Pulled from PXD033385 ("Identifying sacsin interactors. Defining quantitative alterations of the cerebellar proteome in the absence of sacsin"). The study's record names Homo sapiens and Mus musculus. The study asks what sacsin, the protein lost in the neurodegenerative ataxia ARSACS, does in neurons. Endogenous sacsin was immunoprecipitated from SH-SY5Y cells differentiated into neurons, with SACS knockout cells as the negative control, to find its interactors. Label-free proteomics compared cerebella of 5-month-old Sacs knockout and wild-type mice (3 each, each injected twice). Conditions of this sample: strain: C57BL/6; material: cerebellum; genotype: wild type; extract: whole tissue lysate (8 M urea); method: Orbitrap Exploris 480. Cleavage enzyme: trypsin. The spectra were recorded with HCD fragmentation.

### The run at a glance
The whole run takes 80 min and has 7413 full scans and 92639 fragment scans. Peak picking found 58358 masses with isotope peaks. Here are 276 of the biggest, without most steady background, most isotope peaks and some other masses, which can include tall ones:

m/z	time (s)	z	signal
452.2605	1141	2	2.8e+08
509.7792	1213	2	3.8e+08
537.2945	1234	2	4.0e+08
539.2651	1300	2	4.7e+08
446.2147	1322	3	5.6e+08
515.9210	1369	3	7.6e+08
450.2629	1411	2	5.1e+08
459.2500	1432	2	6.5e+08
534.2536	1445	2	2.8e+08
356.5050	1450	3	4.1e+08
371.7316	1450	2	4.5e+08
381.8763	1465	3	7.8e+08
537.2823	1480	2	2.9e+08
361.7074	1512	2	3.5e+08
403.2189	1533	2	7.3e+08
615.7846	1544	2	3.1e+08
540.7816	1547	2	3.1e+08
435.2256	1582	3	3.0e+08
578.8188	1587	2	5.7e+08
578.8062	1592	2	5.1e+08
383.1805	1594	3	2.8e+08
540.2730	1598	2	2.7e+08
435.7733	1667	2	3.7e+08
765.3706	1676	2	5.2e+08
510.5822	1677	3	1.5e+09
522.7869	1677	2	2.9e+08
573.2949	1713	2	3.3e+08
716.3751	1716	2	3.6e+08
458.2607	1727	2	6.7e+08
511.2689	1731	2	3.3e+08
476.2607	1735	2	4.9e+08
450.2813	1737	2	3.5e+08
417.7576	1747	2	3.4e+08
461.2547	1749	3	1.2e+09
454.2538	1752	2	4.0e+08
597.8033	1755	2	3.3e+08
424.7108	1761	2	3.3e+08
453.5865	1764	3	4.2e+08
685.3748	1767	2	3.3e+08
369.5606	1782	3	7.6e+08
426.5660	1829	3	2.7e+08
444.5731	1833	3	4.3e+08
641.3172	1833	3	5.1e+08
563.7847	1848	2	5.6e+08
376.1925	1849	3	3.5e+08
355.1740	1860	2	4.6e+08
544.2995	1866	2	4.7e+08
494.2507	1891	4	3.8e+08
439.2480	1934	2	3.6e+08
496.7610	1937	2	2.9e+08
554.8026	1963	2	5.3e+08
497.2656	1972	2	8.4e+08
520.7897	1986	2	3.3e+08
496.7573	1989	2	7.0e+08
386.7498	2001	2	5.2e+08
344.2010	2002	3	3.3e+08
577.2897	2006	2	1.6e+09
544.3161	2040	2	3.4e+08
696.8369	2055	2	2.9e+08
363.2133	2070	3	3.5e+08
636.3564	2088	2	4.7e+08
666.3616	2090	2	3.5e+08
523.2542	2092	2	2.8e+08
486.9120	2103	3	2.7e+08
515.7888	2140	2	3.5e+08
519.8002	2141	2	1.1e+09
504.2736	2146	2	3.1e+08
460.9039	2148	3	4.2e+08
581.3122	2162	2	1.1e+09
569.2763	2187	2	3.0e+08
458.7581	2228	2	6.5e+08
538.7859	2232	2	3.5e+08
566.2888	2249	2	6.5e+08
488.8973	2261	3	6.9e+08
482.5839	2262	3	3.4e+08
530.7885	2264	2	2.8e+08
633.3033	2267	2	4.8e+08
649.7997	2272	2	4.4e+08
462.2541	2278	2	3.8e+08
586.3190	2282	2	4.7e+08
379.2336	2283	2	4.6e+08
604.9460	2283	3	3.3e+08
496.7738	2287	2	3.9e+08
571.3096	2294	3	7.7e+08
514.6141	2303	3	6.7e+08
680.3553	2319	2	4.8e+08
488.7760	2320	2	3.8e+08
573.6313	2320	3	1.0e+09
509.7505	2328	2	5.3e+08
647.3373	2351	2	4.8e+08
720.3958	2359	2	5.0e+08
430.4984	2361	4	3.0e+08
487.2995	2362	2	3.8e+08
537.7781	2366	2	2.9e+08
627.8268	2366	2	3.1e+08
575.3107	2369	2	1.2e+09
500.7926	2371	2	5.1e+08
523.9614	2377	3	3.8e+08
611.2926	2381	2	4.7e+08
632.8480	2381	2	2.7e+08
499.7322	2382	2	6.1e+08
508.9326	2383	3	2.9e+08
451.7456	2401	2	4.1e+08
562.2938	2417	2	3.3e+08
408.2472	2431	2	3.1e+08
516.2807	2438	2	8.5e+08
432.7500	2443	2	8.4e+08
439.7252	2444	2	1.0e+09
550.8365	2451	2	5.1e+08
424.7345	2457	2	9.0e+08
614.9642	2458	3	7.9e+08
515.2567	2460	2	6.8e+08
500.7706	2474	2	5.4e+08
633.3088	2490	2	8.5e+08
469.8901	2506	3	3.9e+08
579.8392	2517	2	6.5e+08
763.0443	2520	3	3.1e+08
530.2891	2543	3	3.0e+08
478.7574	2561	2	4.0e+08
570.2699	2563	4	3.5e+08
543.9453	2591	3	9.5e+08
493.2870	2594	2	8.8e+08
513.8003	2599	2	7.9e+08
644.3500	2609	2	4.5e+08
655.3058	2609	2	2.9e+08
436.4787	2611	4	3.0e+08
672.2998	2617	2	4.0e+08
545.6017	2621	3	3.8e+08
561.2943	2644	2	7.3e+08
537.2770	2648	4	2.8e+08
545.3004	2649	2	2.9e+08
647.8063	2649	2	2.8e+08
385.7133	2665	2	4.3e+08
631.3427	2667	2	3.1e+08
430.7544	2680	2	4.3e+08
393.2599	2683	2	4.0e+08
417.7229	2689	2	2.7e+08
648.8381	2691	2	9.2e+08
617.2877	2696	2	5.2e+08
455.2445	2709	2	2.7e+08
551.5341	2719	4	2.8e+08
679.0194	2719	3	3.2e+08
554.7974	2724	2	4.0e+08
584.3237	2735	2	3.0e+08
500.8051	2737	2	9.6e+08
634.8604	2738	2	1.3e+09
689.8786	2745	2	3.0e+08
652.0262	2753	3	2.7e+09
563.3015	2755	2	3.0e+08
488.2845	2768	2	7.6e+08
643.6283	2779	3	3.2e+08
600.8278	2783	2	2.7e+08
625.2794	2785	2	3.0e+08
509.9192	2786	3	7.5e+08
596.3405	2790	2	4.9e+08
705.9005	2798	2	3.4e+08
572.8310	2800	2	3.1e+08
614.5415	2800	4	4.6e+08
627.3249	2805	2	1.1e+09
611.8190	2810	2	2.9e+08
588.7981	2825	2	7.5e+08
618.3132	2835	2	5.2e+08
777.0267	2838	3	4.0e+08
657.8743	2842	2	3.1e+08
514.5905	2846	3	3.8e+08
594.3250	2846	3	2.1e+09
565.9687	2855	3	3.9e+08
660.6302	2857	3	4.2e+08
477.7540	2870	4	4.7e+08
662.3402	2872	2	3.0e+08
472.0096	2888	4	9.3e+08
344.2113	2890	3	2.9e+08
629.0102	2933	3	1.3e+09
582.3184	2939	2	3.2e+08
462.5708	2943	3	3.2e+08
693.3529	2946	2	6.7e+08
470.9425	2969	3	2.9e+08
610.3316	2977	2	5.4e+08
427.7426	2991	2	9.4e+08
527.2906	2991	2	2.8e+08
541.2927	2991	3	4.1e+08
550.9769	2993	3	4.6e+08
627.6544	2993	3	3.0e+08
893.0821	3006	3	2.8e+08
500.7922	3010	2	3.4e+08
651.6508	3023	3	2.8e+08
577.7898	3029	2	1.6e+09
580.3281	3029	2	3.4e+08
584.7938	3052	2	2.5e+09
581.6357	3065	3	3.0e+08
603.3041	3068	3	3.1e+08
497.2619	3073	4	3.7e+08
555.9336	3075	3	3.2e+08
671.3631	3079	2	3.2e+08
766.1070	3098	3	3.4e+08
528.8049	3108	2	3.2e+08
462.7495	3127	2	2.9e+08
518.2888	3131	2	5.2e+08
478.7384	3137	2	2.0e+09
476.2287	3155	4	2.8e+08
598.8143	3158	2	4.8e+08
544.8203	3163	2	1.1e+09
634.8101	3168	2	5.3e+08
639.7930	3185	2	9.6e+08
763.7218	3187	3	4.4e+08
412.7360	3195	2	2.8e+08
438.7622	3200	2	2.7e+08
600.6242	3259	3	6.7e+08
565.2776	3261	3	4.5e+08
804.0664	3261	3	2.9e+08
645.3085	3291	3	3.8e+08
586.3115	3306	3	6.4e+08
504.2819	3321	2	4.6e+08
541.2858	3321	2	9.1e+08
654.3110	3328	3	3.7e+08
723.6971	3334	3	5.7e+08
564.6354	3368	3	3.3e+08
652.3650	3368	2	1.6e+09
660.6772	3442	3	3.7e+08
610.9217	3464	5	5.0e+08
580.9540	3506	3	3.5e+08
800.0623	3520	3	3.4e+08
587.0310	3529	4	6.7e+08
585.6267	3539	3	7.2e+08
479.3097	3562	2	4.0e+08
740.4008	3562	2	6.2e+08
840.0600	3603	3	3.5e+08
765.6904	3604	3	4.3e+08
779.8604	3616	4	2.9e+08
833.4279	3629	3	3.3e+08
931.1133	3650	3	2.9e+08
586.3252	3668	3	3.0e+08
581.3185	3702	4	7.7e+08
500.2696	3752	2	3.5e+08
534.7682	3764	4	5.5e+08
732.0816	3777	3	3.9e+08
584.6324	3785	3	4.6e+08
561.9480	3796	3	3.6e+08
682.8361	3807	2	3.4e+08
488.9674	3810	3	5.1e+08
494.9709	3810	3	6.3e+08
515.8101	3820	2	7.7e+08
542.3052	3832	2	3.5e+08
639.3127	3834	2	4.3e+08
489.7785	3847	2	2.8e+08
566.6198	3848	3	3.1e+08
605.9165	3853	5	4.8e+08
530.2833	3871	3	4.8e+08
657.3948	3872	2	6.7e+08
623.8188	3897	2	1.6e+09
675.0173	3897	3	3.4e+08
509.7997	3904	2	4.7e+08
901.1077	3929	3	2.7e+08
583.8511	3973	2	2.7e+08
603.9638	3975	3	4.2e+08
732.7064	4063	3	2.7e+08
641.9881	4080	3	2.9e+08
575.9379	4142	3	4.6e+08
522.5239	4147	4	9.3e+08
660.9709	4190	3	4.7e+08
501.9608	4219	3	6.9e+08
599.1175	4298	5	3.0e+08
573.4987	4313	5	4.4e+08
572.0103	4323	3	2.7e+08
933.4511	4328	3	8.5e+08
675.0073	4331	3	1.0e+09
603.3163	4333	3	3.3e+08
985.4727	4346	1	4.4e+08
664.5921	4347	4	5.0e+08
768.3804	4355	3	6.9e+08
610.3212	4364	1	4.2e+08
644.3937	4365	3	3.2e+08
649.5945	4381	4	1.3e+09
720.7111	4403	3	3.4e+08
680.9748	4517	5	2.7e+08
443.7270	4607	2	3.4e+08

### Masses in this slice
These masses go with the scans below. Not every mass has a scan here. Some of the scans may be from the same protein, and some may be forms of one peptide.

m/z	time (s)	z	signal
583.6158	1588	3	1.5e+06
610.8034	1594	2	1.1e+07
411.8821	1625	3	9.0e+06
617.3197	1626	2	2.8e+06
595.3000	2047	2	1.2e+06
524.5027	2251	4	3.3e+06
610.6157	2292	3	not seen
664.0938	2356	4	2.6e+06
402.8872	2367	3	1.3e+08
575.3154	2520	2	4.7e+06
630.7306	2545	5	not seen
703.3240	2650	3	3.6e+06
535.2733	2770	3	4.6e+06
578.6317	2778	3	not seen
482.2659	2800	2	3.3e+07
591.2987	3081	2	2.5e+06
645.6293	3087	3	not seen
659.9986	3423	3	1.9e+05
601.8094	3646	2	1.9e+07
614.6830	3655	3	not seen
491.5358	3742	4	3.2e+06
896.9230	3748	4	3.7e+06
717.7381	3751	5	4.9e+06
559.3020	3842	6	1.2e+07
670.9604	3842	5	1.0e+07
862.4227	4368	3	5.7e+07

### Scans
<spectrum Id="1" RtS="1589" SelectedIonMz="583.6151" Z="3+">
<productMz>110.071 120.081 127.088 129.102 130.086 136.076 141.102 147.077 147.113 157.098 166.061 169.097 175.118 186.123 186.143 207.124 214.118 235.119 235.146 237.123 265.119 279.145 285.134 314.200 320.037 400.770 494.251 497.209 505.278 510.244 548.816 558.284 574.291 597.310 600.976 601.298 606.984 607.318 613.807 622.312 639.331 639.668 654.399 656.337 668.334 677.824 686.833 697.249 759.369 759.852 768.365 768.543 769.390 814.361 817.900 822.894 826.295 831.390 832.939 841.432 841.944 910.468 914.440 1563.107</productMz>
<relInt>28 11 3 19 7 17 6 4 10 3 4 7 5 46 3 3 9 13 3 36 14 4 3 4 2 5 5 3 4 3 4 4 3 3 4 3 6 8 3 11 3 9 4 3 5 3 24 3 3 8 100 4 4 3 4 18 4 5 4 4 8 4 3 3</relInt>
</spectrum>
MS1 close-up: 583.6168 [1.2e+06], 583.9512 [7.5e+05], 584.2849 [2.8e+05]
Candidate: NVYEQQRYYGVSSR
Estimated confidence: confident
Fragment matches: 129.102 = internal GV-CO | 136.076 = imm. Y | 157.098 = internal GV | 175.118 = y1 | 186.123 = a2 | 214.118 = b2 | 494.251 = y8^2 | 505.278 = y5 | 558.284 = y9^2 | 622.312 = y10^2 | 668.334 = y6 | 677.824 = y11-H2O^2 | 686.833 = y11^2 | 759.852 = y12-NH3^2 | 768.365 = y12^2 | 817.900 = y13^2 | 831.390 = y7

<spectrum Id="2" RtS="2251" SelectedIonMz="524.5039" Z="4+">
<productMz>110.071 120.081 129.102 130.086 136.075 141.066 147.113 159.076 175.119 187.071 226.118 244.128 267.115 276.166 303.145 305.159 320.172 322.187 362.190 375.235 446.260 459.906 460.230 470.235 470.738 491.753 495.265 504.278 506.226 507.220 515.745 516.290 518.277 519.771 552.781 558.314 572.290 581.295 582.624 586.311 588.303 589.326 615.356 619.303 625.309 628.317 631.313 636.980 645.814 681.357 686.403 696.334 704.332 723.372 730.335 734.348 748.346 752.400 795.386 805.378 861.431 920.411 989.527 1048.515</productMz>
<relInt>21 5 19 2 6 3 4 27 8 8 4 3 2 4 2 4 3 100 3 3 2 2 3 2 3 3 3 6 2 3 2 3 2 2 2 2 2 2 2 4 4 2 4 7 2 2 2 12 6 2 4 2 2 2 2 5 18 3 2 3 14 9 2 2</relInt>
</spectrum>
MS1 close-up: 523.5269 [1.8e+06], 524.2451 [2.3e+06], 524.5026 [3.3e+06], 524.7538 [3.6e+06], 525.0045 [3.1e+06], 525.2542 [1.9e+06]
Candidate: DAYRPTTDADKIEDEVTR
Estimated confidence: confident
Fragment matches: 136.075 = imm. Y | 159.076 = a2 | 175.119 = y1 | 187.071 = b2 | 244.128 = y4-NH3^2 | 276.166 = y2 | 375.235 = y3 | 495.265 = y8^2 | 504.278 = y4 | 552.781 = y9^2 | 582.624 = y15^3 | 588.303 = y10^2 | 619.303 = y5 | 636.980 = y16^3 | 645.814 = y11^2 | 696.334 = y12^2 | 704.332 = b6 | 730.335 = y6-H2O | 748.346 = y6 | 795.386 = y14^2 | 805.378 = b7 | 861.431 = y7 | 920.411 = b8 | 989.527 = y8

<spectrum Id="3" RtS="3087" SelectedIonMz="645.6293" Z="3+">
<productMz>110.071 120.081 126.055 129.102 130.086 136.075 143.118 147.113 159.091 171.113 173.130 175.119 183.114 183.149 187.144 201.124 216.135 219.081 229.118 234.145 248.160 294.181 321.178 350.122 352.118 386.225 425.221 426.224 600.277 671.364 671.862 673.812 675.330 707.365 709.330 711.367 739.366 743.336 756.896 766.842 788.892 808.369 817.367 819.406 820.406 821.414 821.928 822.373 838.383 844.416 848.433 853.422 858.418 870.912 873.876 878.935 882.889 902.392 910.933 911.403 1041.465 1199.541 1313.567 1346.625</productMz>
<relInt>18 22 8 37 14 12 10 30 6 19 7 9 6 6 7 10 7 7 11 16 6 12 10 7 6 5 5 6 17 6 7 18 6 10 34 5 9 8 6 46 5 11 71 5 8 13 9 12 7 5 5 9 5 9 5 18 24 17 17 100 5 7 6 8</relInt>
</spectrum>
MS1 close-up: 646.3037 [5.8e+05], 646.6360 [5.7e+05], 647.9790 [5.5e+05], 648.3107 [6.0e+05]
Candidate: LGMTDAFGGRADFSGMSSK
Estimated confidence: confident
Fragment matches: 120.081 = imm. F | 129.102 = y1-H2O | 130.086 = y1-NH3 | 143.118 = a2 | 147.113 = y1 | 171.113 = b2 | 216.135 = y2-H2O | 219.081 = internal MS | 234.145 = y2 | 321.178 = y3 | 600.277 = y12^2 | 673.812 = y13^2 | 709.330 = y14^2 | 743.336 = y7 | 766.842 = y15^2 | 808.369 = y16-H2O^2 | 817.367 = y16^2 | 873.876 = y17-H2O^2 | 882.889 = y17^2 | 902.392 = y18-H2O^2 | 911.403 = y18^2 | 1199.541 = y12 | 1346.625 = y13

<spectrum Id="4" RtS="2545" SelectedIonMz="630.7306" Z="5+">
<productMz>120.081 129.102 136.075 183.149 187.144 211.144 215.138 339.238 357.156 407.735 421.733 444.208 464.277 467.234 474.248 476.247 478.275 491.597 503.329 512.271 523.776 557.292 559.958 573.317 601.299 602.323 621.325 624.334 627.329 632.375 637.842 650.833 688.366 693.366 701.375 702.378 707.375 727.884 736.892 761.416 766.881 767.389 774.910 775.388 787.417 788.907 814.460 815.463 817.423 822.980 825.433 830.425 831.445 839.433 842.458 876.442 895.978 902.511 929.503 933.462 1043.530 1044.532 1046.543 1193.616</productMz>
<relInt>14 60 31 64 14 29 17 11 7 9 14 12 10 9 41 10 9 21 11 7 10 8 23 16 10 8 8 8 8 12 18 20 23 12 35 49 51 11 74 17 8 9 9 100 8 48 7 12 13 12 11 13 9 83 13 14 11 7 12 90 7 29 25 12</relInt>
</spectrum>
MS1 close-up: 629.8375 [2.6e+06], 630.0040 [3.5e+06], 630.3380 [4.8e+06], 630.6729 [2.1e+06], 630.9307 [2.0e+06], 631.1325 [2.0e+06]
Candidate: GADRSTSQRIEVLYTPTAMIRPEPAHPR
Estimated confidence: probable
Fragment matches: 136.075 = imm. Y | 491.597 = y13^3 | 559.958 = b15^3 | 601.299 = b11^2 | 602.323 = y10^2 | 627.329 = prec-NH3^5 | 637.842 = y11^2 | 650.833 = b12^2 | 688.366 = y12^2 | 693.366 = y18^3 | 707.375 = b13^2 | 727.884 = y13-H2O^2 | 736.892 = y13^2 | 787.417 = y14^2 | 788.907 = b14^2 | 830.425 = b15-H2O^2 | 839.433 = b15^2

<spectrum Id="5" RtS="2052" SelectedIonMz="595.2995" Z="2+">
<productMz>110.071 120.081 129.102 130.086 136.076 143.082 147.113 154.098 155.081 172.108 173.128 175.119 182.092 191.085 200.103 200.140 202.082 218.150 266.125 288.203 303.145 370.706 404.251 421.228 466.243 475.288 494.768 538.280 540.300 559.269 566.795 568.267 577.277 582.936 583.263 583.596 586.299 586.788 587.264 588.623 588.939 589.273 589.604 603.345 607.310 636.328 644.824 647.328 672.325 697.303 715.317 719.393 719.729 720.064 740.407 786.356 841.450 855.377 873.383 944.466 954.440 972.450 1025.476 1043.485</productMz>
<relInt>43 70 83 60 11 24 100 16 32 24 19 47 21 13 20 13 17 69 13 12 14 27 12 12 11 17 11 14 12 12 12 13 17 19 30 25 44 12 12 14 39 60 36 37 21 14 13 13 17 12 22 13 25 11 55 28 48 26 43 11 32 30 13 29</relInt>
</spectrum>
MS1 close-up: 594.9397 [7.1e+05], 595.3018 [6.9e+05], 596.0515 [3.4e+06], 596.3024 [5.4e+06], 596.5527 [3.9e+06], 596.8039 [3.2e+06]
Candidate: GGSFTHQASVAK
Estimated confidence: confident
Fragment matches: 110.071 = imm. H | 120.081 = imm. F | 129.102 = y1-H2O | 130.086 = y1-NH3 | 147.113 = y1 | 172.108 = internal QA-CO | 200.103 = internal QA | 200.140 = y2-H2O | 202.082 = b3 | 218.150 = y2 | 266.125 = internal HQ | 370.706 = y7^2 | 404.251 = y4 | 421.228 = y8^2 | 475.288 = y5 | 494.768 = y9^2 | 538.280 = y10^2 | 566.795 = y11^2 | 586.299 = prec-H2O^2 | 586.788 = prec-NH3^2 | 587.264 = b6 | 603.345 = y6 | 697.303 = b7-H2O | 715.317 = b7 | 740.407 = y7 | 786.356 = b8 | 841.450 = y8 | 855.377 = b9-H2O | 873.383 = b9 | 954.440 = b10-H2O | 972.450 = b10 | 1025.476 = b11-H2O | 1043.485 = b11

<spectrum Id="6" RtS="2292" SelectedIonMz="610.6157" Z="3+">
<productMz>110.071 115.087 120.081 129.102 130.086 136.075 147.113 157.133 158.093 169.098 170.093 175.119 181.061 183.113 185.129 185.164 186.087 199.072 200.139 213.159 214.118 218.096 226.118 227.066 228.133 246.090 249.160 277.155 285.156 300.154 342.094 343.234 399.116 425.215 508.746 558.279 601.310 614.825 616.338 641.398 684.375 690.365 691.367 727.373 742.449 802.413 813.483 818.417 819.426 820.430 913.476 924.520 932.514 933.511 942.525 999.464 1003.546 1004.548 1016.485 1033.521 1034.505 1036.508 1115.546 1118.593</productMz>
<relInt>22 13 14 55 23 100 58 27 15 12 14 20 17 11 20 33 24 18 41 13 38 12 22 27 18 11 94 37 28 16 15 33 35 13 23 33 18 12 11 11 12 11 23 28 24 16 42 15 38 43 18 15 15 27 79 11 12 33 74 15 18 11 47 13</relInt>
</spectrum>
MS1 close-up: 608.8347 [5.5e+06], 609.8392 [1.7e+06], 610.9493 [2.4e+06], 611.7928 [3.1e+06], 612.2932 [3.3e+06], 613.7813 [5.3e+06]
Candidate: EDDGANIVCSVNHESLK
Estimated confidence: probable
Fragment matches: 110.071 = imm. H | 129.102 = y1-H2O | 130.086 = y1-NH3 | 147.113 = y1 | 227.066 = b2-H2O | 342.094 = b3-H2O | 399.116 = b4-H2O | 508.746 = y9^2 | 558.279 = y10^2 | 614.825 = y11^2 | 727.373 = y6 | 913.476 = y8 | 999.464 = y9-NH3 | 1016.485 = y9 | 1115.546 = y10

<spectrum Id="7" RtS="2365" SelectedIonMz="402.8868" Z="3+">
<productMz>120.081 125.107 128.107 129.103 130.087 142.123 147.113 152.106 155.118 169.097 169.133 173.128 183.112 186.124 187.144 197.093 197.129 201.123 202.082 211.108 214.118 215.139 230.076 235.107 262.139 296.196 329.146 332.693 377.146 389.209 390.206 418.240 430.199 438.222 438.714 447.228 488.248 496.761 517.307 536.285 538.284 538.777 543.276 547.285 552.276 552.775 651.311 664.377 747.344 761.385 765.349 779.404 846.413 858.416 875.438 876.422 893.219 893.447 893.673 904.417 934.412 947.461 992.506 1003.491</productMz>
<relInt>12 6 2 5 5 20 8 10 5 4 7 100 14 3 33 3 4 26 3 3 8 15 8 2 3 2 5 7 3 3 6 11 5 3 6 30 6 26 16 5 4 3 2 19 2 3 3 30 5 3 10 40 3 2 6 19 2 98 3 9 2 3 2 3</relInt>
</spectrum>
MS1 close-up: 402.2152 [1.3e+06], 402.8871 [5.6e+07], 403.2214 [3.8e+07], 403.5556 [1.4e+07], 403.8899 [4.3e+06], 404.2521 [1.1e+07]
Candidate: LTVNDFVRDK
Estimated confidence: confident
Fragment matches: 120.081 = imm. F | 129.103 = y1-H2O | 130.087 = y1-NH3 | 147.113 = y1 | 173.128 = internal TV-CO | 183.112 = internal TV-H2O | 186.124 = internal VN-CO | 187.144 = a2 | 197.129 = b2-H2O | 201.123 = internal TV | 202.082 = internal ND-CO | 214.118 = internal VN | 215.139 = b2 | 230.076 = internal ND | 262.139 = y2 | 296.196 = b3-H2O | 329.146 = internal VND | 332.693 = y5^2 | 377.146 = internal NDF | 390.206 = y6^2 | 418.240 = y3 | 438.222 = y7-H2O^2 | 438.714 = y7-NH3^2 | 447.228 = y7^2 | 488.248 = y8-NH3^2 | 496.761 = y8^2 | 517.307 = y4 | 538.284 = y9-H2O^2 | 538.777 = y9-NH3^2 | 543.276 = b5 | 547.285 = y9^2 | 664.377 = y5 | 779.404 = y6 | 875.438 = y7-H2O | 876.422 = y7-NH3 | 893.447 = y7 | 992.506 = y8

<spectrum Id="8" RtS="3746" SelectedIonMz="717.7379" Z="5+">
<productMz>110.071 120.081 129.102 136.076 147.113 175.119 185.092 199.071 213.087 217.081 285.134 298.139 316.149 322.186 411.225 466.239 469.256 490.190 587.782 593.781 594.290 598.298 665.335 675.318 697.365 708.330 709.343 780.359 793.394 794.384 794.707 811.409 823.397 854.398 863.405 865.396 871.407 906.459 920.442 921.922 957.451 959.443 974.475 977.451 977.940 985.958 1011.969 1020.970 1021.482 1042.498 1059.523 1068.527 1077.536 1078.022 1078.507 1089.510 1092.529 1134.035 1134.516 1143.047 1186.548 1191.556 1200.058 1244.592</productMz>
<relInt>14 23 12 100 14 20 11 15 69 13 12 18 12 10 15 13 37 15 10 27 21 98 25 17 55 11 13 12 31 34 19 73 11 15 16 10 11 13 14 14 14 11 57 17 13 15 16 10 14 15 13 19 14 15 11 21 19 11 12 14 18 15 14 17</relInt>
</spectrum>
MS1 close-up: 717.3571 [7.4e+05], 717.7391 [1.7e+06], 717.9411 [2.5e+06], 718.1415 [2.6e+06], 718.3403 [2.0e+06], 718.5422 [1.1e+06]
Candidate: ESVLQFHPQANIEAHHDSIMNPDYNVEFFR
Estimated confidence: confident
Fragment matches: 110.071 = imm. H | 120.081 = imm. F | 136.076 = imm. Y | 175.119 = y1 | 185.092 = internal PD-CO | 199.071 = b2-H2O | 213.087 = internal PD | 217.081 = b2 | 285.134 = internal FH | 298.139 = b3-H2O | 316.149 = b3 | 322.186 = y2 | 411.225 = b4-H2O | 469.256 = y3 | 490.190 = internal NPDY | 593.781 = y9^2 | 598.298 = y4 | 697.365 = y5 | 793.394 = y6-H2O | 794.384 = y6-NH3 | 811.409 = y6 | 823.397 = b7-H2O | 865.396 = y14-NH3^2 | 957.451 = y7-NH3 | 974.475 = y7 | 977.451 = b17^2 | 1011.969 = b18-H2O^2 | 1020.970 = b18^2 | 1068.527 = b19-H2O^2 | 1077.536 = b19^2 | 1089.510 = y8 | 1134.035 = b20-H2O^2 | 1134.516 = b20-NH3^2 | 1143.047 = b20^2 | 1186.548 = y9 | 1191.556 = b21-NH3^2 | 1200.058 = b21^2

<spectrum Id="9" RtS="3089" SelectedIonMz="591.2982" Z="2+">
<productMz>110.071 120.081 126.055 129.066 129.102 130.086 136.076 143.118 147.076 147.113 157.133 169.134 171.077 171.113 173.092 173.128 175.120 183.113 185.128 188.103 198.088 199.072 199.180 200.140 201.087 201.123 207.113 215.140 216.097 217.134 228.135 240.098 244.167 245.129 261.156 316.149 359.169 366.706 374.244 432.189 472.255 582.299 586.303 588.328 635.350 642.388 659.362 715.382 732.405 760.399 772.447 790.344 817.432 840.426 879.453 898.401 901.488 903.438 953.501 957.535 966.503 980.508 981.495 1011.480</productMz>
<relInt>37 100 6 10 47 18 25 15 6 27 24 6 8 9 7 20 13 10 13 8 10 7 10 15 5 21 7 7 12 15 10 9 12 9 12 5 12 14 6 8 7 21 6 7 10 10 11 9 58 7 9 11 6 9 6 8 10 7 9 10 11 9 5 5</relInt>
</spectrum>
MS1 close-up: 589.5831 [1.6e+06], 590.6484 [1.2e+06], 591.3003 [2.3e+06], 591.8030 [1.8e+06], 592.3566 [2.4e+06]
Candidate: QSSFPFNLNK
Estimated confidence: confident
Fragment matches: 120.081 = imm. F | 129.102 = y1-H2O | 130.086 = y1-NH3 | 147.113 = y1 | 188.103 = a2 | 198.088 = b2-H2O | 199.072 = b2-NH3 | 216.097 = b2 | 261.156 = y2 | 359.169 = internal PFN | 366.706 = y6^2 | 374.244 = y3 | 432.189 = b4-H2O | 472.255 = internal PFNL | 582.299 = prec-H2O^2 | 635.350 = y5 | 715.382 = y6-NH3 | 732.405 = y6 | 903.438 = b8-H2O | 966.503 = y8

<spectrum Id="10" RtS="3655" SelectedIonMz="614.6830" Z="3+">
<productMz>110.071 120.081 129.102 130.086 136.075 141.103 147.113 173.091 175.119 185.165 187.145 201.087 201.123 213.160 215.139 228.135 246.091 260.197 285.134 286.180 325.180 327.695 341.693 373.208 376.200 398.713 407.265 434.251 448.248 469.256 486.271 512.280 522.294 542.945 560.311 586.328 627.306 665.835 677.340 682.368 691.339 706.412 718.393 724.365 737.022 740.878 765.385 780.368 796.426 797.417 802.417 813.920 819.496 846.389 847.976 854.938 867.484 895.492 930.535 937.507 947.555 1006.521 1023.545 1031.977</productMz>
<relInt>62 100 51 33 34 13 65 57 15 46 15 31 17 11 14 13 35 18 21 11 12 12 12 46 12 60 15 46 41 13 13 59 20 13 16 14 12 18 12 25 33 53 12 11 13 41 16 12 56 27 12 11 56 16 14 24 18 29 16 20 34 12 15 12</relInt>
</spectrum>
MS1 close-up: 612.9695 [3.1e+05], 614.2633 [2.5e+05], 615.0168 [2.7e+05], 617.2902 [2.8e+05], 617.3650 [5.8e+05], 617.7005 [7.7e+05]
Candidate: FHRLQNVQIALDFLK
Estimated confidence: confident
Fragment matches: 110.071 = imm. H | 120.081 = imm. F | 129.102 = y1-H2O | 130.086 = y1-NH3 | 147.113 = y1 | 228.135 = internal VQ | 260.197 = y2 | 285.134 = b2 | 341.693 = b5^2 | 398.713 = b6^2 | 407.265 = y3 | 448.248 = b7^2 | 512.280 = b8^2 | 522.294 = y4 | 560.311 = b9-NH3^2 | 706.412 = y6 | 718.393 = b12^2 | 796.426 = b6 | 819.496 = y7 | 895.492 = b7 | 930.535 = y8-NH3 | 947.555 = y8 | 1006.521 = b8-NH3 | 1023.545 = b8

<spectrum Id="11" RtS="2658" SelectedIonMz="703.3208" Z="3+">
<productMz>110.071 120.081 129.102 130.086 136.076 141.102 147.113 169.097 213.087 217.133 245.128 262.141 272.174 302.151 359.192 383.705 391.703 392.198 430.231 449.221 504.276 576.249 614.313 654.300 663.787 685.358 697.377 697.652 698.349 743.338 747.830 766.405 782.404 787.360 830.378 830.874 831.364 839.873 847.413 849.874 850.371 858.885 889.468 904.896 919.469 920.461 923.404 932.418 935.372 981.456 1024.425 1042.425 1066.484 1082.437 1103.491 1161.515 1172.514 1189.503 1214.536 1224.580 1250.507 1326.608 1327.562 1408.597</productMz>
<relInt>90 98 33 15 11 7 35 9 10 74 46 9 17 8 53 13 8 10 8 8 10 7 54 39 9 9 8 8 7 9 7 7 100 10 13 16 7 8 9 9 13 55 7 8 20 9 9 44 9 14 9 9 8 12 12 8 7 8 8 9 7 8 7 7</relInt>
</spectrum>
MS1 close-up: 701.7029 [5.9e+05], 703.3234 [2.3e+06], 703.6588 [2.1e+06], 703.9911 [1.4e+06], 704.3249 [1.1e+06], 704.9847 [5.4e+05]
Candidate: FPFGSSC(cam)TGTFHPAPSAPDK
Estimated confidence: confident
Fragment matches: 110.071 = imm. H | 120.081 = imm. F | 129.102 = y1-H2O | 130.086 = y1-NH3 | 141.102 = internal PA-CO | 147.113 = y1 | 169.097 = internal PA | 213.087 = internal PD | 217.133 = a2 | 245.128 = b2 | 262.141 = y2 | 302.151 = internal PFG | 359.192 = y3 | 391.703 = y8^2 | 392.198 = b3 | 430.231 = y4 | 449.221 = b4 | 614.313 = y6 | 654.300 = y19^3 | 663.787 = b12^2 | 685.358 = y7 | 697.652 = prec-NH3^3 | 743.338 = y14^2 | 747.830 = b14^2 | 782.404 = y8 | 787.360 = b15-H2O^2 | 830.378 = y16^2 | 830.874 = b16-H2O^2 | 839.873 = b16^2 | 849.874 = y17-H2O^2 | 850.371 = y17-NH3^2 | 858.885 = y17^2 | 919.469 = y9 | 923.404 = y18-H2O^2 | 932.418 = y18^2 | 1024.425 = b10-H2O | 1042.425 = b10 | 1189.503 = b11

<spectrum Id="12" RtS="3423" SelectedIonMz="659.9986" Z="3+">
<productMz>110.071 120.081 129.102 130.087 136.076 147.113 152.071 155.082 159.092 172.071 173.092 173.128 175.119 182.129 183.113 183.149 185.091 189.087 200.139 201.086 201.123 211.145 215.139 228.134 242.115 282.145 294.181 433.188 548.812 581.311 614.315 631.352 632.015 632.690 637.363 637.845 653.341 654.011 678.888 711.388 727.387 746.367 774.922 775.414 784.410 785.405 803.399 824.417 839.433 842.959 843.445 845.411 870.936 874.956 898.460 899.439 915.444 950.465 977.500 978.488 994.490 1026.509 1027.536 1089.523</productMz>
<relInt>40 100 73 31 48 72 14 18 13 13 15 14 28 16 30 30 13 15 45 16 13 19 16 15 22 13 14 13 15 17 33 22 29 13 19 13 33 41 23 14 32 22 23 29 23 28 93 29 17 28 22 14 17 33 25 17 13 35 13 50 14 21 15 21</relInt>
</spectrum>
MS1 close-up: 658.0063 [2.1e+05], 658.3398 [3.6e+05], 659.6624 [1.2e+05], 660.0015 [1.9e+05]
Candidate: YRFFLGNQFGDSQQLR isolated at M+2
Estimated confidence: confident
Fragment matches: 120.081 = imm. F | 136.076 = imm. Y | 175.119 = y1 | 614.315 = b4 | 631.352 = y5 | 727.387 = b5 | 746.367 = y6 | 784.410 = b6 | 785.405 = y7-H2O | 803.399 = y7 | 898.460 = b7 | 950.465 = y8 | 1026.509 = b8

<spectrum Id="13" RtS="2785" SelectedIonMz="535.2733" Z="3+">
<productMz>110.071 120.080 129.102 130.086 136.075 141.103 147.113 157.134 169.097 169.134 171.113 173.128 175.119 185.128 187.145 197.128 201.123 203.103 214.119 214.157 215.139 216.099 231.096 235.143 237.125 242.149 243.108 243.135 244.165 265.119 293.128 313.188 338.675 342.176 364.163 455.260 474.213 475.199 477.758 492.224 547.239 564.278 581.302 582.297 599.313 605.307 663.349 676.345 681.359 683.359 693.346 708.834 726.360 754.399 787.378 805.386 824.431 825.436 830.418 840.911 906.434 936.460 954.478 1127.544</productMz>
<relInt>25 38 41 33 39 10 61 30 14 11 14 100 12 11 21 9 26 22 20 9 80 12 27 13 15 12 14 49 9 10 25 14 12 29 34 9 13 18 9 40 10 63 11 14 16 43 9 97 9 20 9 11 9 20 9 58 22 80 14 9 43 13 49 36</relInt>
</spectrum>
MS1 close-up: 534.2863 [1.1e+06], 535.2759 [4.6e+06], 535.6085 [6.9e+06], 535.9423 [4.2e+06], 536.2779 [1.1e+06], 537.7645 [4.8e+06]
Candidate: ITYVPAEHLEEFR
Estimated confidence: probable
Fragment matches: 110.071 = imm. H | 120.080 = imm. F | 136.075 = imm. Y | 175.119 = y1 | 187.145 = a2 | 197.128 = b2-H2O | 215.139 = b2 | 564.278 = y9^2 | 605.307 = y10-NH3^2 | 693.346 = y5 | 830.418 = y6 | 1127.544 = y9

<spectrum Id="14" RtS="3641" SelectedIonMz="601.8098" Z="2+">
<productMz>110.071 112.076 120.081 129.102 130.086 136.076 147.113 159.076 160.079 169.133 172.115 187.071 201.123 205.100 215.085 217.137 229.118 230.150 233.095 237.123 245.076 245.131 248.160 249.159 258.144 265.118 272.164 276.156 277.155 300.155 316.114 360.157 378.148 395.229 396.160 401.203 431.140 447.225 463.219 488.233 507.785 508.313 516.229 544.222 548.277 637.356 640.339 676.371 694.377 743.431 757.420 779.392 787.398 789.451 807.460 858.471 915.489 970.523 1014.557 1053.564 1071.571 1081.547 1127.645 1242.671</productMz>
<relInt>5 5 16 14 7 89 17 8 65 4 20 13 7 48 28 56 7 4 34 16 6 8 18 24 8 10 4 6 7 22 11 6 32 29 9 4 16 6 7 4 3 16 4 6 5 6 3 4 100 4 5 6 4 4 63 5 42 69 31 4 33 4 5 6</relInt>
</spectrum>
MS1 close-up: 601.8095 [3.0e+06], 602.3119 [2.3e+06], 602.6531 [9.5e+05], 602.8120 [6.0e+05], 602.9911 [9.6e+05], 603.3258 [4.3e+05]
Candidate: MTYIGEIFTK
Estimated confidence: confident
Fragment matches: 120.081 = imm. F | 129.102 = y1-H2O | 130.086 = y1-NH3 | 136.076 = imm. Y | 147.113 = y1 | 159.076 = internal GE-CO | 187.071 = internal GE | 205.100 = a2 | 215.085 = b2-H2O | 230.150 = y2-H2O | 233.095 = b2 | 237.123 = internal TY-CO | 248.160 = y2 | 249.159 = internal YI-CO | 265.118 = internal TY | 277.155 = internal YI | 300.155 = internal IGE | 378.148 = b3-H2O | 395.229 = y3 | 396.160 = b3 | 447.225 = internal GEIF | 463.219 = internal YIGE | 508.313 = y4 | 637.356 = y5 | 676.371 = y6-H2O | 694.377 = y6 | 789.451 = y7-H2O | 807.460 = y7 | 970.523 = y8 | 1053.564 = y9-H2O | 1071.571 = y9

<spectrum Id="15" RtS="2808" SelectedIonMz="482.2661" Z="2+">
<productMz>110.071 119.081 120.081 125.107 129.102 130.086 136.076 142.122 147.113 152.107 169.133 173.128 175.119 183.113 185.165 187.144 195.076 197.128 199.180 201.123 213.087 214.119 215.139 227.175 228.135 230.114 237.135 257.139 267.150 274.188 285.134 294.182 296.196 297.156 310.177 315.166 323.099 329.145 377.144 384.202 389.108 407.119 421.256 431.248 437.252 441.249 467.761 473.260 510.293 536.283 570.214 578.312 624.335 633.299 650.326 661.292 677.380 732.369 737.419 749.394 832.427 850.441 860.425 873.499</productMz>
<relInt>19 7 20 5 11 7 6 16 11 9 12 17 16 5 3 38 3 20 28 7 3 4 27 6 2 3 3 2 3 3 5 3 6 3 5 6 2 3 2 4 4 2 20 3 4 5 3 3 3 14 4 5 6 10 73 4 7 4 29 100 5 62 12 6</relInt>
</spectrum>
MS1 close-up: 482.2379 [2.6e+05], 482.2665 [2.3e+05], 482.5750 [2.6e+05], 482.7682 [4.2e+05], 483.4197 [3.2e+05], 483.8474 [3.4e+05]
Against scan 7, this peptide measures about 243.12 Da lighter. The peaks in common include that scan's b2. Shifted by that mass: scan 7's y3 to 175.119 (y1 here), y4 to 274.188 (y2 here), y5 to 421.256 (y3 here), y6 to 536.283 (y4 here), y7 to 650.326 (y5 here).
Candidate: LTVNDFVR
Estimated confidence: confident
Fragment matches: 120.081 = imm. F | 173.128 = internal TV-CO | 175.119 = y1 | 183.113 = internal TV-H2O | 187.144 = a2 | 197.128 = b2-H2O | 201.123 = internal TV | 214.119 = internal VN | 215.139 = b2 | 274.188 = y2 | 296.196 = b3-H2O | 297.156 = internal TVN-H2O | 315.166 = internal TVN | 329.145 = internal VND | 377.144 = internal NDF | 421.256 = y3 | 473.260 = prec-H2O^2 | 536.283 = y4 | 633.299 = y5-NH3 | 650.326 = y5 | 732.369 = y6-NH3 | 749.394 = y6 | 832.427 = y7-H2O | 850.441 = y7

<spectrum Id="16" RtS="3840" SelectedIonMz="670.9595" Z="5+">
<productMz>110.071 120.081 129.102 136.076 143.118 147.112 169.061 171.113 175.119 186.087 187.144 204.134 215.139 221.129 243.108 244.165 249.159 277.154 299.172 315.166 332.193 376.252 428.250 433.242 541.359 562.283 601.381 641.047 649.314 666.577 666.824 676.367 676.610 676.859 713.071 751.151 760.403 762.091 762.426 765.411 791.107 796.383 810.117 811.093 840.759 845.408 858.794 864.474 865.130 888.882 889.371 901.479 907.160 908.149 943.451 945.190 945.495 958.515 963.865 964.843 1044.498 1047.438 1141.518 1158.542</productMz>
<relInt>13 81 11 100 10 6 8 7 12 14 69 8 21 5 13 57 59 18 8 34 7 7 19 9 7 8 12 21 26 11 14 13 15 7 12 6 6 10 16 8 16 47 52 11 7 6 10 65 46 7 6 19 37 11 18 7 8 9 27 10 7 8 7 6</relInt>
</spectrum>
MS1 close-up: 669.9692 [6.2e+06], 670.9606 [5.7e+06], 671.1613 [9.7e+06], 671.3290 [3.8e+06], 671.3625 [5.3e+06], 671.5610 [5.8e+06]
Candidate: YLGQGLQYGSFTDLRHPTDLLSHPLPLRR
Estimated confidence: probable
Fragment matches: 110.071 = imm. H | 120.081 = imm. F | 136.076 = imm. Y | 143.118 = internal LG-CO | 171.113 = internal LG | 175.119 = y1 | 186.087 = internal GQ | 243.108 = internal GQG | 249.159 = a2 | 277.154 = b2 | 299.172 = internal LGQ | 376.252 = y6^2 | 541.359 = y4 | 601.381 = y10^2 | 641.047 = y16^3 | 713.071 = y18^3 | 760.403 = b7 | 762.091 = y19^3 | 762.426 = y19^3+i | 791.107 = y20^3 | 810.117 = y21^3 | 864.474 = y22^3 | 907.160 = y23^3 | 963.865 = y25^3

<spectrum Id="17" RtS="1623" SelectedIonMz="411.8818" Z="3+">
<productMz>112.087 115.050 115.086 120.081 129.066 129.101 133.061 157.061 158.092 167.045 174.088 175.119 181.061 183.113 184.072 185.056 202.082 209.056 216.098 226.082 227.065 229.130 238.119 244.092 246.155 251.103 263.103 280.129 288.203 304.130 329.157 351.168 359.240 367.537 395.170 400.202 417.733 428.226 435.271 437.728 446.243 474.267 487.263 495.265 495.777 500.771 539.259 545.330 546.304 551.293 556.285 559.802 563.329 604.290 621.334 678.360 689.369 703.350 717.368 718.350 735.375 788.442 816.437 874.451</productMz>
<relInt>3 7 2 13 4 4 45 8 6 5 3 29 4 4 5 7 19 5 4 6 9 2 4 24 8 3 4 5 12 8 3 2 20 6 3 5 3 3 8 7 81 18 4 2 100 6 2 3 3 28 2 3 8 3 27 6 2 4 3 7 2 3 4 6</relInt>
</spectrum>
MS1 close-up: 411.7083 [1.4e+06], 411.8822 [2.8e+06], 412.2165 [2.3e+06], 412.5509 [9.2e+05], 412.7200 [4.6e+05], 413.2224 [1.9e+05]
Candidate: DQVGRDQFLR
Estimated confidence: confident
Fragment matches: 112.087 = imm. R-NH3 | 120.081 = imm. F | 158.092 = y1-NH3 | 175.119 = y1 | 216.098 = a2 | 226.082 = b2-H2O | 227.065 = b2-NH3 | 244.092 = b2 | 288.203 = y2 | 329.157 = internal GRD | 417.733 = y6^2 | 428.226 = internal VGRD | 435.271 = y3 | 437.728 = y7-NH3^2 | 446.243 = y7^2 | 487.263 = y8-NH3^2 | 495.777 = y8^2 | 539.259 = b5-NH3 | 546.304 = y4-NH3 | 551.293 = y9-NH3^2 | 556.285 = b5 | 559.802 = y9^2 | 563.329 = y4 | 678.360 = y5 | 874.451 = y7-NH3

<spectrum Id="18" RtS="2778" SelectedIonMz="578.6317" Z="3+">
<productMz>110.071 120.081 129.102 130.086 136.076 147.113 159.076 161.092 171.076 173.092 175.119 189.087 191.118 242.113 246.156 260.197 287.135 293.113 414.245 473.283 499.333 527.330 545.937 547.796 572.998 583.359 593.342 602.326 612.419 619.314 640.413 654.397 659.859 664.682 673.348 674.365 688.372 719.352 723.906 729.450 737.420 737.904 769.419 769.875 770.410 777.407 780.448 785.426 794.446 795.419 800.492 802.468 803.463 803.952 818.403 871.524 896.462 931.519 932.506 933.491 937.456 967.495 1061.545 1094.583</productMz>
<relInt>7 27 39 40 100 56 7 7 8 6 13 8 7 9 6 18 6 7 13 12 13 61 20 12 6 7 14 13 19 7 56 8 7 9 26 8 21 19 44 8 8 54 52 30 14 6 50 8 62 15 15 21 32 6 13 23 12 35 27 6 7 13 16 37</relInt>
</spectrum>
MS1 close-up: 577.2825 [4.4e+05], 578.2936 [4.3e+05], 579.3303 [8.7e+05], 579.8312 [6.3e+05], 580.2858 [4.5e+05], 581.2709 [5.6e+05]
Candidate: ARLELADYEAENLAR
Estimated confidence: confident
Fragment matches: 136.076 = imm. Y | 175.119 = y1 | 246.156 = y2 | 473.283 = y4 | 583.359 = b5 | 602.326 = y5 | 654.397 = b6 | 769.419 = b7
Probable co-eluting peptide: RISGLIYEETRGVLK (3+, m/z 578.67): 147.113 = y1 | 260.197 = y2 | 414.245 = b4 | 527.330 = b5 | 640.413 = b6 | 931.519 = y8 | 1094.583 = y9

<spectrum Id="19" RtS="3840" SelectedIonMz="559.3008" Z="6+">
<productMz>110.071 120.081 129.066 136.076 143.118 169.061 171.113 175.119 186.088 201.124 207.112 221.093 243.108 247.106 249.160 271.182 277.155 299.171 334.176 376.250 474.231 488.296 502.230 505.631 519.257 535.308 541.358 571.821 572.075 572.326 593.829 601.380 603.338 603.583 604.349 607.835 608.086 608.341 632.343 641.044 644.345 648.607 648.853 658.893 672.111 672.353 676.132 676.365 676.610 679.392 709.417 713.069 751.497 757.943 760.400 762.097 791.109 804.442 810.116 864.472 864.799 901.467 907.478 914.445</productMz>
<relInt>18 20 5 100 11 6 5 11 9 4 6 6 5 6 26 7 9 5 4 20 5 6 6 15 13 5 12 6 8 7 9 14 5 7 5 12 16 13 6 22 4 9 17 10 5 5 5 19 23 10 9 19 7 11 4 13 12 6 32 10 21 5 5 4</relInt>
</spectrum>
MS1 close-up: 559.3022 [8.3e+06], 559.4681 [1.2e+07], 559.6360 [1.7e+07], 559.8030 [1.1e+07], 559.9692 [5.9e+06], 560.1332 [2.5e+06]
Same neutral mass as scan 16, in a different charge state and at about the same time. Recurring here: that scan's y6^2, y10^2, y16^3, y18^3, y19^3, y20^3, y21^3 and y22^3.
Candidate: YLGQGLQYGSFTDLRHPTDLLSHPLPLRR
Estimated confidence: confident
Fragment matches: 110.071 = imm. H | 120.081 = imm. F | 136.076 = imm. Y | 143.118 = internal LG-CO | 171.113 = internal LG | 175.119 = y1 | 186.088 = internal GQ | 201.124 = internal LS | 221.093 = internal YG | 243.108 = internal GQG | 249.160 = a2 | 271.182 = y4^2 | 277.155 = b2 | 299.171 = internal LGQ | 334.176 = b3 | 376.250 = y6^2 | 488.296 = y8^2 | 502.230 = b5-NH3 | 505.631 = y13^3 | 519.257 = b5 | 541.358 = y4 | 601.380 = y10^2 | 604.349 = a6 | 632.343 = b6 | 641.044 = y16^3 | 658.893 = y11^2 | 679.392 = y17^3 | 709.417 = y12^2 | 713.069 = y18^3 | 751.497 = y6 | 757.943 = y13^2 | 760.400 = b7 | 762.097 = y19^3 | 791.109 = y20^3 | 810.116 = y21^3 | 864.472 = y22^3 | 864.799 = y22^3+i

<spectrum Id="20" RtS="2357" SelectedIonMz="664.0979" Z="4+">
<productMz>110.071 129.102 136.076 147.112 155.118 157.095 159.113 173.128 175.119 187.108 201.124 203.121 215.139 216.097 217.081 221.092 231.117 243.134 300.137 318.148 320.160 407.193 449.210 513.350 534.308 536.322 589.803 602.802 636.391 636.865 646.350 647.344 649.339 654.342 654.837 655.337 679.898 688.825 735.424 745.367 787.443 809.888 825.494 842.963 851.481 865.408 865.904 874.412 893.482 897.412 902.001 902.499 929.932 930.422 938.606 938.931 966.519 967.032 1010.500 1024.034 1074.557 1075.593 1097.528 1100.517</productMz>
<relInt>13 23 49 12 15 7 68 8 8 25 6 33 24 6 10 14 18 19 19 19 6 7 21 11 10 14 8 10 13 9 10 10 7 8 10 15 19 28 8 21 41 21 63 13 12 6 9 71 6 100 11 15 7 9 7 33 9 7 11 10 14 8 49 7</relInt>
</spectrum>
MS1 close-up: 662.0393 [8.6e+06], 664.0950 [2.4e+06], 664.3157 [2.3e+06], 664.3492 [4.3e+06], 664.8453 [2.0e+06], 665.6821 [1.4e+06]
Candidate: SVYGVTDETQSQSPVHIPSQPIRK
Estimated confidence: probable
Fragment matches: 110.071 = imm. H | 129.102 = y1-H2O | 136.076 = imm. Y | 147.112 = y1 | 159.113 = a2 | 187.108 = b2 | 320.160 = internal VYG | 407.193 = b4 | 513.350 = y4 | 679.898 = y12^2 | 787.443 = y14^2 | 825.494 = y7 | 842.963 = y15-NH3^2 | 851.481 = y15^2 | 893.482 = y16-NH3^2 | 902.001 = y16^2 | 902.499 = y16^2+i | 966.519 = y17^2 | 1024.034 = y18^2 | 1074.557 = y19^2

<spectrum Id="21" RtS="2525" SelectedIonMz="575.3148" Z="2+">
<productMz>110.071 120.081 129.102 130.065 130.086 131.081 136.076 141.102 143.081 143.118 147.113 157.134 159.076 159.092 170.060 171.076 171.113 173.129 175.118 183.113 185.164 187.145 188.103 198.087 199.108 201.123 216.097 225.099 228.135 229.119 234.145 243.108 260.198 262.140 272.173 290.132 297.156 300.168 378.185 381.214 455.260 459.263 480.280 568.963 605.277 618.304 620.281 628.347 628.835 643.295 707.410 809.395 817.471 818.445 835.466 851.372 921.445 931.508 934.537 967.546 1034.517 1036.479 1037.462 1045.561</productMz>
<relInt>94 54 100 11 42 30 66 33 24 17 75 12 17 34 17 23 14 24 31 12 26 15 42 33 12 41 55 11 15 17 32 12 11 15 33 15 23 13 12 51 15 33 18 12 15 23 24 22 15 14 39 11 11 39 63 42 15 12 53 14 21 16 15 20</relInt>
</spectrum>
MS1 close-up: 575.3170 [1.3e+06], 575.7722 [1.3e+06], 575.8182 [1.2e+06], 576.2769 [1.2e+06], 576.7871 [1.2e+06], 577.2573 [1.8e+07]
Candidate: NTVQNLVFSK
Estimated confidence: confident
Fragment matches: 120.081 = imm. F | 129.102 = y1-H2O | 130.086 = y1-NH3 | 147.113 = y1 | 188.103 = a2 | 198.087 = b2-H2O | 216.097 = b2 | 234.145 = y2 | 297.156 = b3-H2O | 381.214 = y3 | 455.260 = internal VQNL | 480.280 = y4 | 707.410 = y6 | 818.445 = y7-NH3 | 835.466 = y7 | 934.537 = y8

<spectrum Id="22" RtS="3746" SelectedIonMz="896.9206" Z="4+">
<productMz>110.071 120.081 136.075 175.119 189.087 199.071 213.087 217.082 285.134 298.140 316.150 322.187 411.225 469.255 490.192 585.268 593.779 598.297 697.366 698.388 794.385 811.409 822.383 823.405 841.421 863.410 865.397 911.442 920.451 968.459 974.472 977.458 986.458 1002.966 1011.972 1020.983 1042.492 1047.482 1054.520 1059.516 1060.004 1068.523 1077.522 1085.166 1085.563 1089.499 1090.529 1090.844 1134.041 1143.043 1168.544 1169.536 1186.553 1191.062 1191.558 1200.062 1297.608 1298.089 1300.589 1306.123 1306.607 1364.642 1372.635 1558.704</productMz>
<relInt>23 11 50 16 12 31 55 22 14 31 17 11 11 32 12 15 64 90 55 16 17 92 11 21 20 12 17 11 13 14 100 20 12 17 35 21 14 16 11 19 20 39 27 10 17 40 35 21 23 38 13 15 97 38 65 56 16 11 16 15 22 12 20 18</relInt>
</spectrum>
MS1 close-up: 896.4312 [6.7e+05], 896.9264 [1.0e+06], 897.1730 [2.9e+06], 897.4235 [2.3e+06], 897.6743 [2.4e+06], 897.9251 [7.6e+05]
The same neutral mass as scan 8, in a different charge state and at about the same time. Shared peaks include that scan's y3, y4, y5, y6, y7, y8, y9 and y9^2.
Candidate: ESVLQFHPQANIEAHHDSIMNPDYNVEFFR
Estimated confidence: confident
Fragment matches: 110.071 = imm. H | 120.081 = imm. F | 136.075 = imm. Y | 175.119 = y1 | 189.087 = a2 | 199.071 = b2-H2O | 213.087 = internal PD | 217.082 = b2 | 285.134 = internal FH | 298.140 = b3-H2O | 316.150 = b3 | 322.187 = y2 | 411.225 = b4-H2O | 469.255 = y3 | 490.192 = internal NPDY | 585.268 = y9-NH3^2 | 593.779 = y9^2 | 598.297 = y4 | 697.366 = y5 | 794.385 = y6-NH3 | 811.409 = y6 | 823.405 = b7-H2O | 841.421 = b7 | 911.442 = b16-NH3^2 | 968.459 = b17-H2O^2 | 974.472 = y7 | 977.458 = b17^2 | 1011.972 = b18-H2O^2 | 1020.983 = b18^2 | 1068.523 = b19-H2O^2 | 1077.522 = b19^2 | 1089.499 = y8 | 1134.041 = b20-H2O^2 | 1143.043 = b20^2 | 1168.544 = y9-H2O | 1169.536 = y9-NH3 | 1186.553 = y9 | 1191.062 = b21-H2O^2 | 1191.558 = b21-NH3^2 | 1200.062 = b21^2 | 1300.589 = y10 | 1372.635 = y23^2 | 1558.704 = b27^2

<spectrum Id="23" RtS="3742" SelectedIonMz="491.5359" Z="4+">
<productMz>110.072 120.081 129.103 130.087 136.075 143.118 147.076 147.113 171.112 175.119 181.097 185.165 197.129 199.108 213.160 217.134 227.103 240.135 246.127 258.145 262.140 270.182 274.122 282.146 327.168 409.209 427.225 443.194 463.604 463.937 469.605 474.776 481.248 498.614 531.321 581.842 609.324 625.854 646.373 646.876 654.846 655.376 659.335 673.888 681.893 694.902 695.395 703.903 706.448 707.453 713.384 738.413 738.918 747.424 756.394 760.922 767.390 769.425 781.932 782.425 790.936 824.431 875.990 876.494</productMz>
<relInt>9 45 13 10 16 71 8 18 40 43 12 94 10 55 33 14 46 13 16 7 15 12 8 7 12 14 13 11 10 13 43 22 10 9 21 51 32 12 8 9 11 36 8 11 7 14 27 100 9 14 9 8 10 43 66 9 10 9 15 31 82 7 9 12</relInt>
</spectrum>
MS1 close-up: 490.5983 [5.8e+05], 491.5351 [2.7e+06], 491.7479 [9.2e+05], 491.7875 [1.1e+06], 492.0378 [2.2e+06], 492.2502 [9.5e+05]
Candidate: VLGLSSPFTLGGFRVTRR
Estimated confidence: confident
Fragment matches: 120.081 = imm. F | 143.118 = internal LG-CO | 171.112 = internal LG | 175.119 = y1 | 185.165 = a2 | 213.160 = b2 | 240.135 = internal GLS-H2O | 258.145 = internal GLS | 270.182 = b3 | 469.605 = y12^3 | 474.776 = y8^2 | 498.614 = y13^3 | 531.321 = y9^2 | 581.842 = y10^2 | 646.373 = y11-H2O^2 | 646.876 = y11-H2O^2+i | 655.376 = y11^2 | 694.902 = y12-H2O^2 | 695.395 = y12-NH3^2 | 703.903 = y12^2 | 738.413 = y13-H2O^2 | 738.918 = y13-NH3^2 | 747.424 = y13^2 | 781.932 = y14-H2O^2 | 782.425 = y14-NH3^2 | 790.936 = y14^2 | 875.990 = y16^2 | 876.494 = y16^2+i

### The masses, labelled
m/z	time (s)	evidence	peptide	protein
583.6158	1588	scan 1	NVYEQQRYYGVSSR	Bsn
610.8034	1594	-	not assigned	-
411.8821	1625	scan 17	DQVGRDQFLR	Rgs6
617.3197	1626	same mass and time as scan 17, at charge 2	DQVGRDQFLR	Rgs6
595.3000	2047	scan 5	GGSFTHQASVAK	Tpp1
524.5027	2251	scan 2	DAYRPTTDADKIEDEVTR	Macf1
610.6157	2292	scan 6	EDDGANIVCSVNHESLK	Cadm3
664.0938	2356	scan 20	SVYGVTDETQSQSPVHIPSQPIRK	Rgs6
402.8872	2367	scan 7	LTVNDFVRDK	Slc25a12 (or a close relative)
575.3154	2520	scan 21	NTVQNLVFSK	Hlcs
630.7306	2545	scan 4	GADRSTSQRIEVLYTPTAMIRPEPAHPR	Cadm3
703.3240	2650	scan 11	FPFGSSC(cam)TGTFHPAPSAPDK	Bsn
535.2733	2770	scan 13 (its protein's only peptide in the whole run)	ITYVPAEHLEEFR	Mpdz (rests on one peptide)
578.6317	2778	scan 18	ARLELADYEAENLAR	Rgs6
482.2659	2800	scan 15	LTVNDFVR	Slc25a12 (or a close relative)
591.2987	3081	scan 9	QSSFPFNLNK	Ppp2r5d
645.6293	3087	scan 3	LGMTDAFGGRADFSGMSSK	Serpinb6
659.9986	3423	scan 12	YRFFLGNQFGDSQQLR isolated at M+2	Macf1 (or a close relative)
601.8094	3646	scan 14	MTYIGEIFTK	Serpinb6
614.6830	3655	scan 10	FHRLQNVQIALDFLK	Macf1
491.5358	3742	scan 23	VLGLSSPFTLGGFRVTRR	Hlcs
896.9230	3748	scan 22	ESVLQFHPQANIEAHHDSIMNPDYNVEFFR	Uba2
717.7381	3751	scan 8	ESVLQFHPQANIEAHHDSIMNPDYNVEFFR	Uba2
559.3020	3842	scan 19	YLGQGLQYGSFTDLRHPTDLLSHPLPLRR	Bsn
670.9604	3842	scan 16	YLGQGLQYGSFTDLRHPTDLLSHPLPLRR	Bsn
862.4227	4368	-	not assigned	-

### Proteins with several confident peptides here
- Scans 1, 11, 16 and 19: 3 peptides of Protein bassoon (Bsn, O88737). These scans cover residues 1912-1931, 2037-2065 and 3424-3437 of its 3942 residues.
- Scans 2, 10 and 12: 3 peptides of Microtubule-actin cross-linking factor 1, isoforms 1/2/3/4 (Macf1, Q9QXZ0). These scans cover residues 133-147, 7071-7088 and 7109-7124 of its 7354 residues. 1 of the peptides could also come from a close relative.
- Scans 3 and 14: 2 peptides of Serpin B6 (Serpinb6, Q60854). These scans cover residues 210-219 and 291-309 of its 378 residues.
- Scans 4 and 6: 2 peptides of Cell adhesion molecule 3 (Cadm3, Q99N28). These scans cover residues 199-243 of its 396 residues.
- Scans 7 and 15: 2 peptides of Electrogenic aspartate/glutamate antiporter SLC25A12, mitochondrial (Slc25a12, Q8BH59). These scans cover residues 407-416 of its 677 residues. Each could also come from a close relative.
- Scans 17, 18 and 20: 3 peptides of Regulator of G-protein signaling 6 (Rgs6, Q9Z2H2). These scans cover residues 144-158, 232-255 and 343-352 of its 472 residues.
- Scans 21 and 23: 2 peptides of Biotin--protein ligase (Hlcs, Q920N2). These scans cover residues 242-259 and 264-273 of its 722 residues.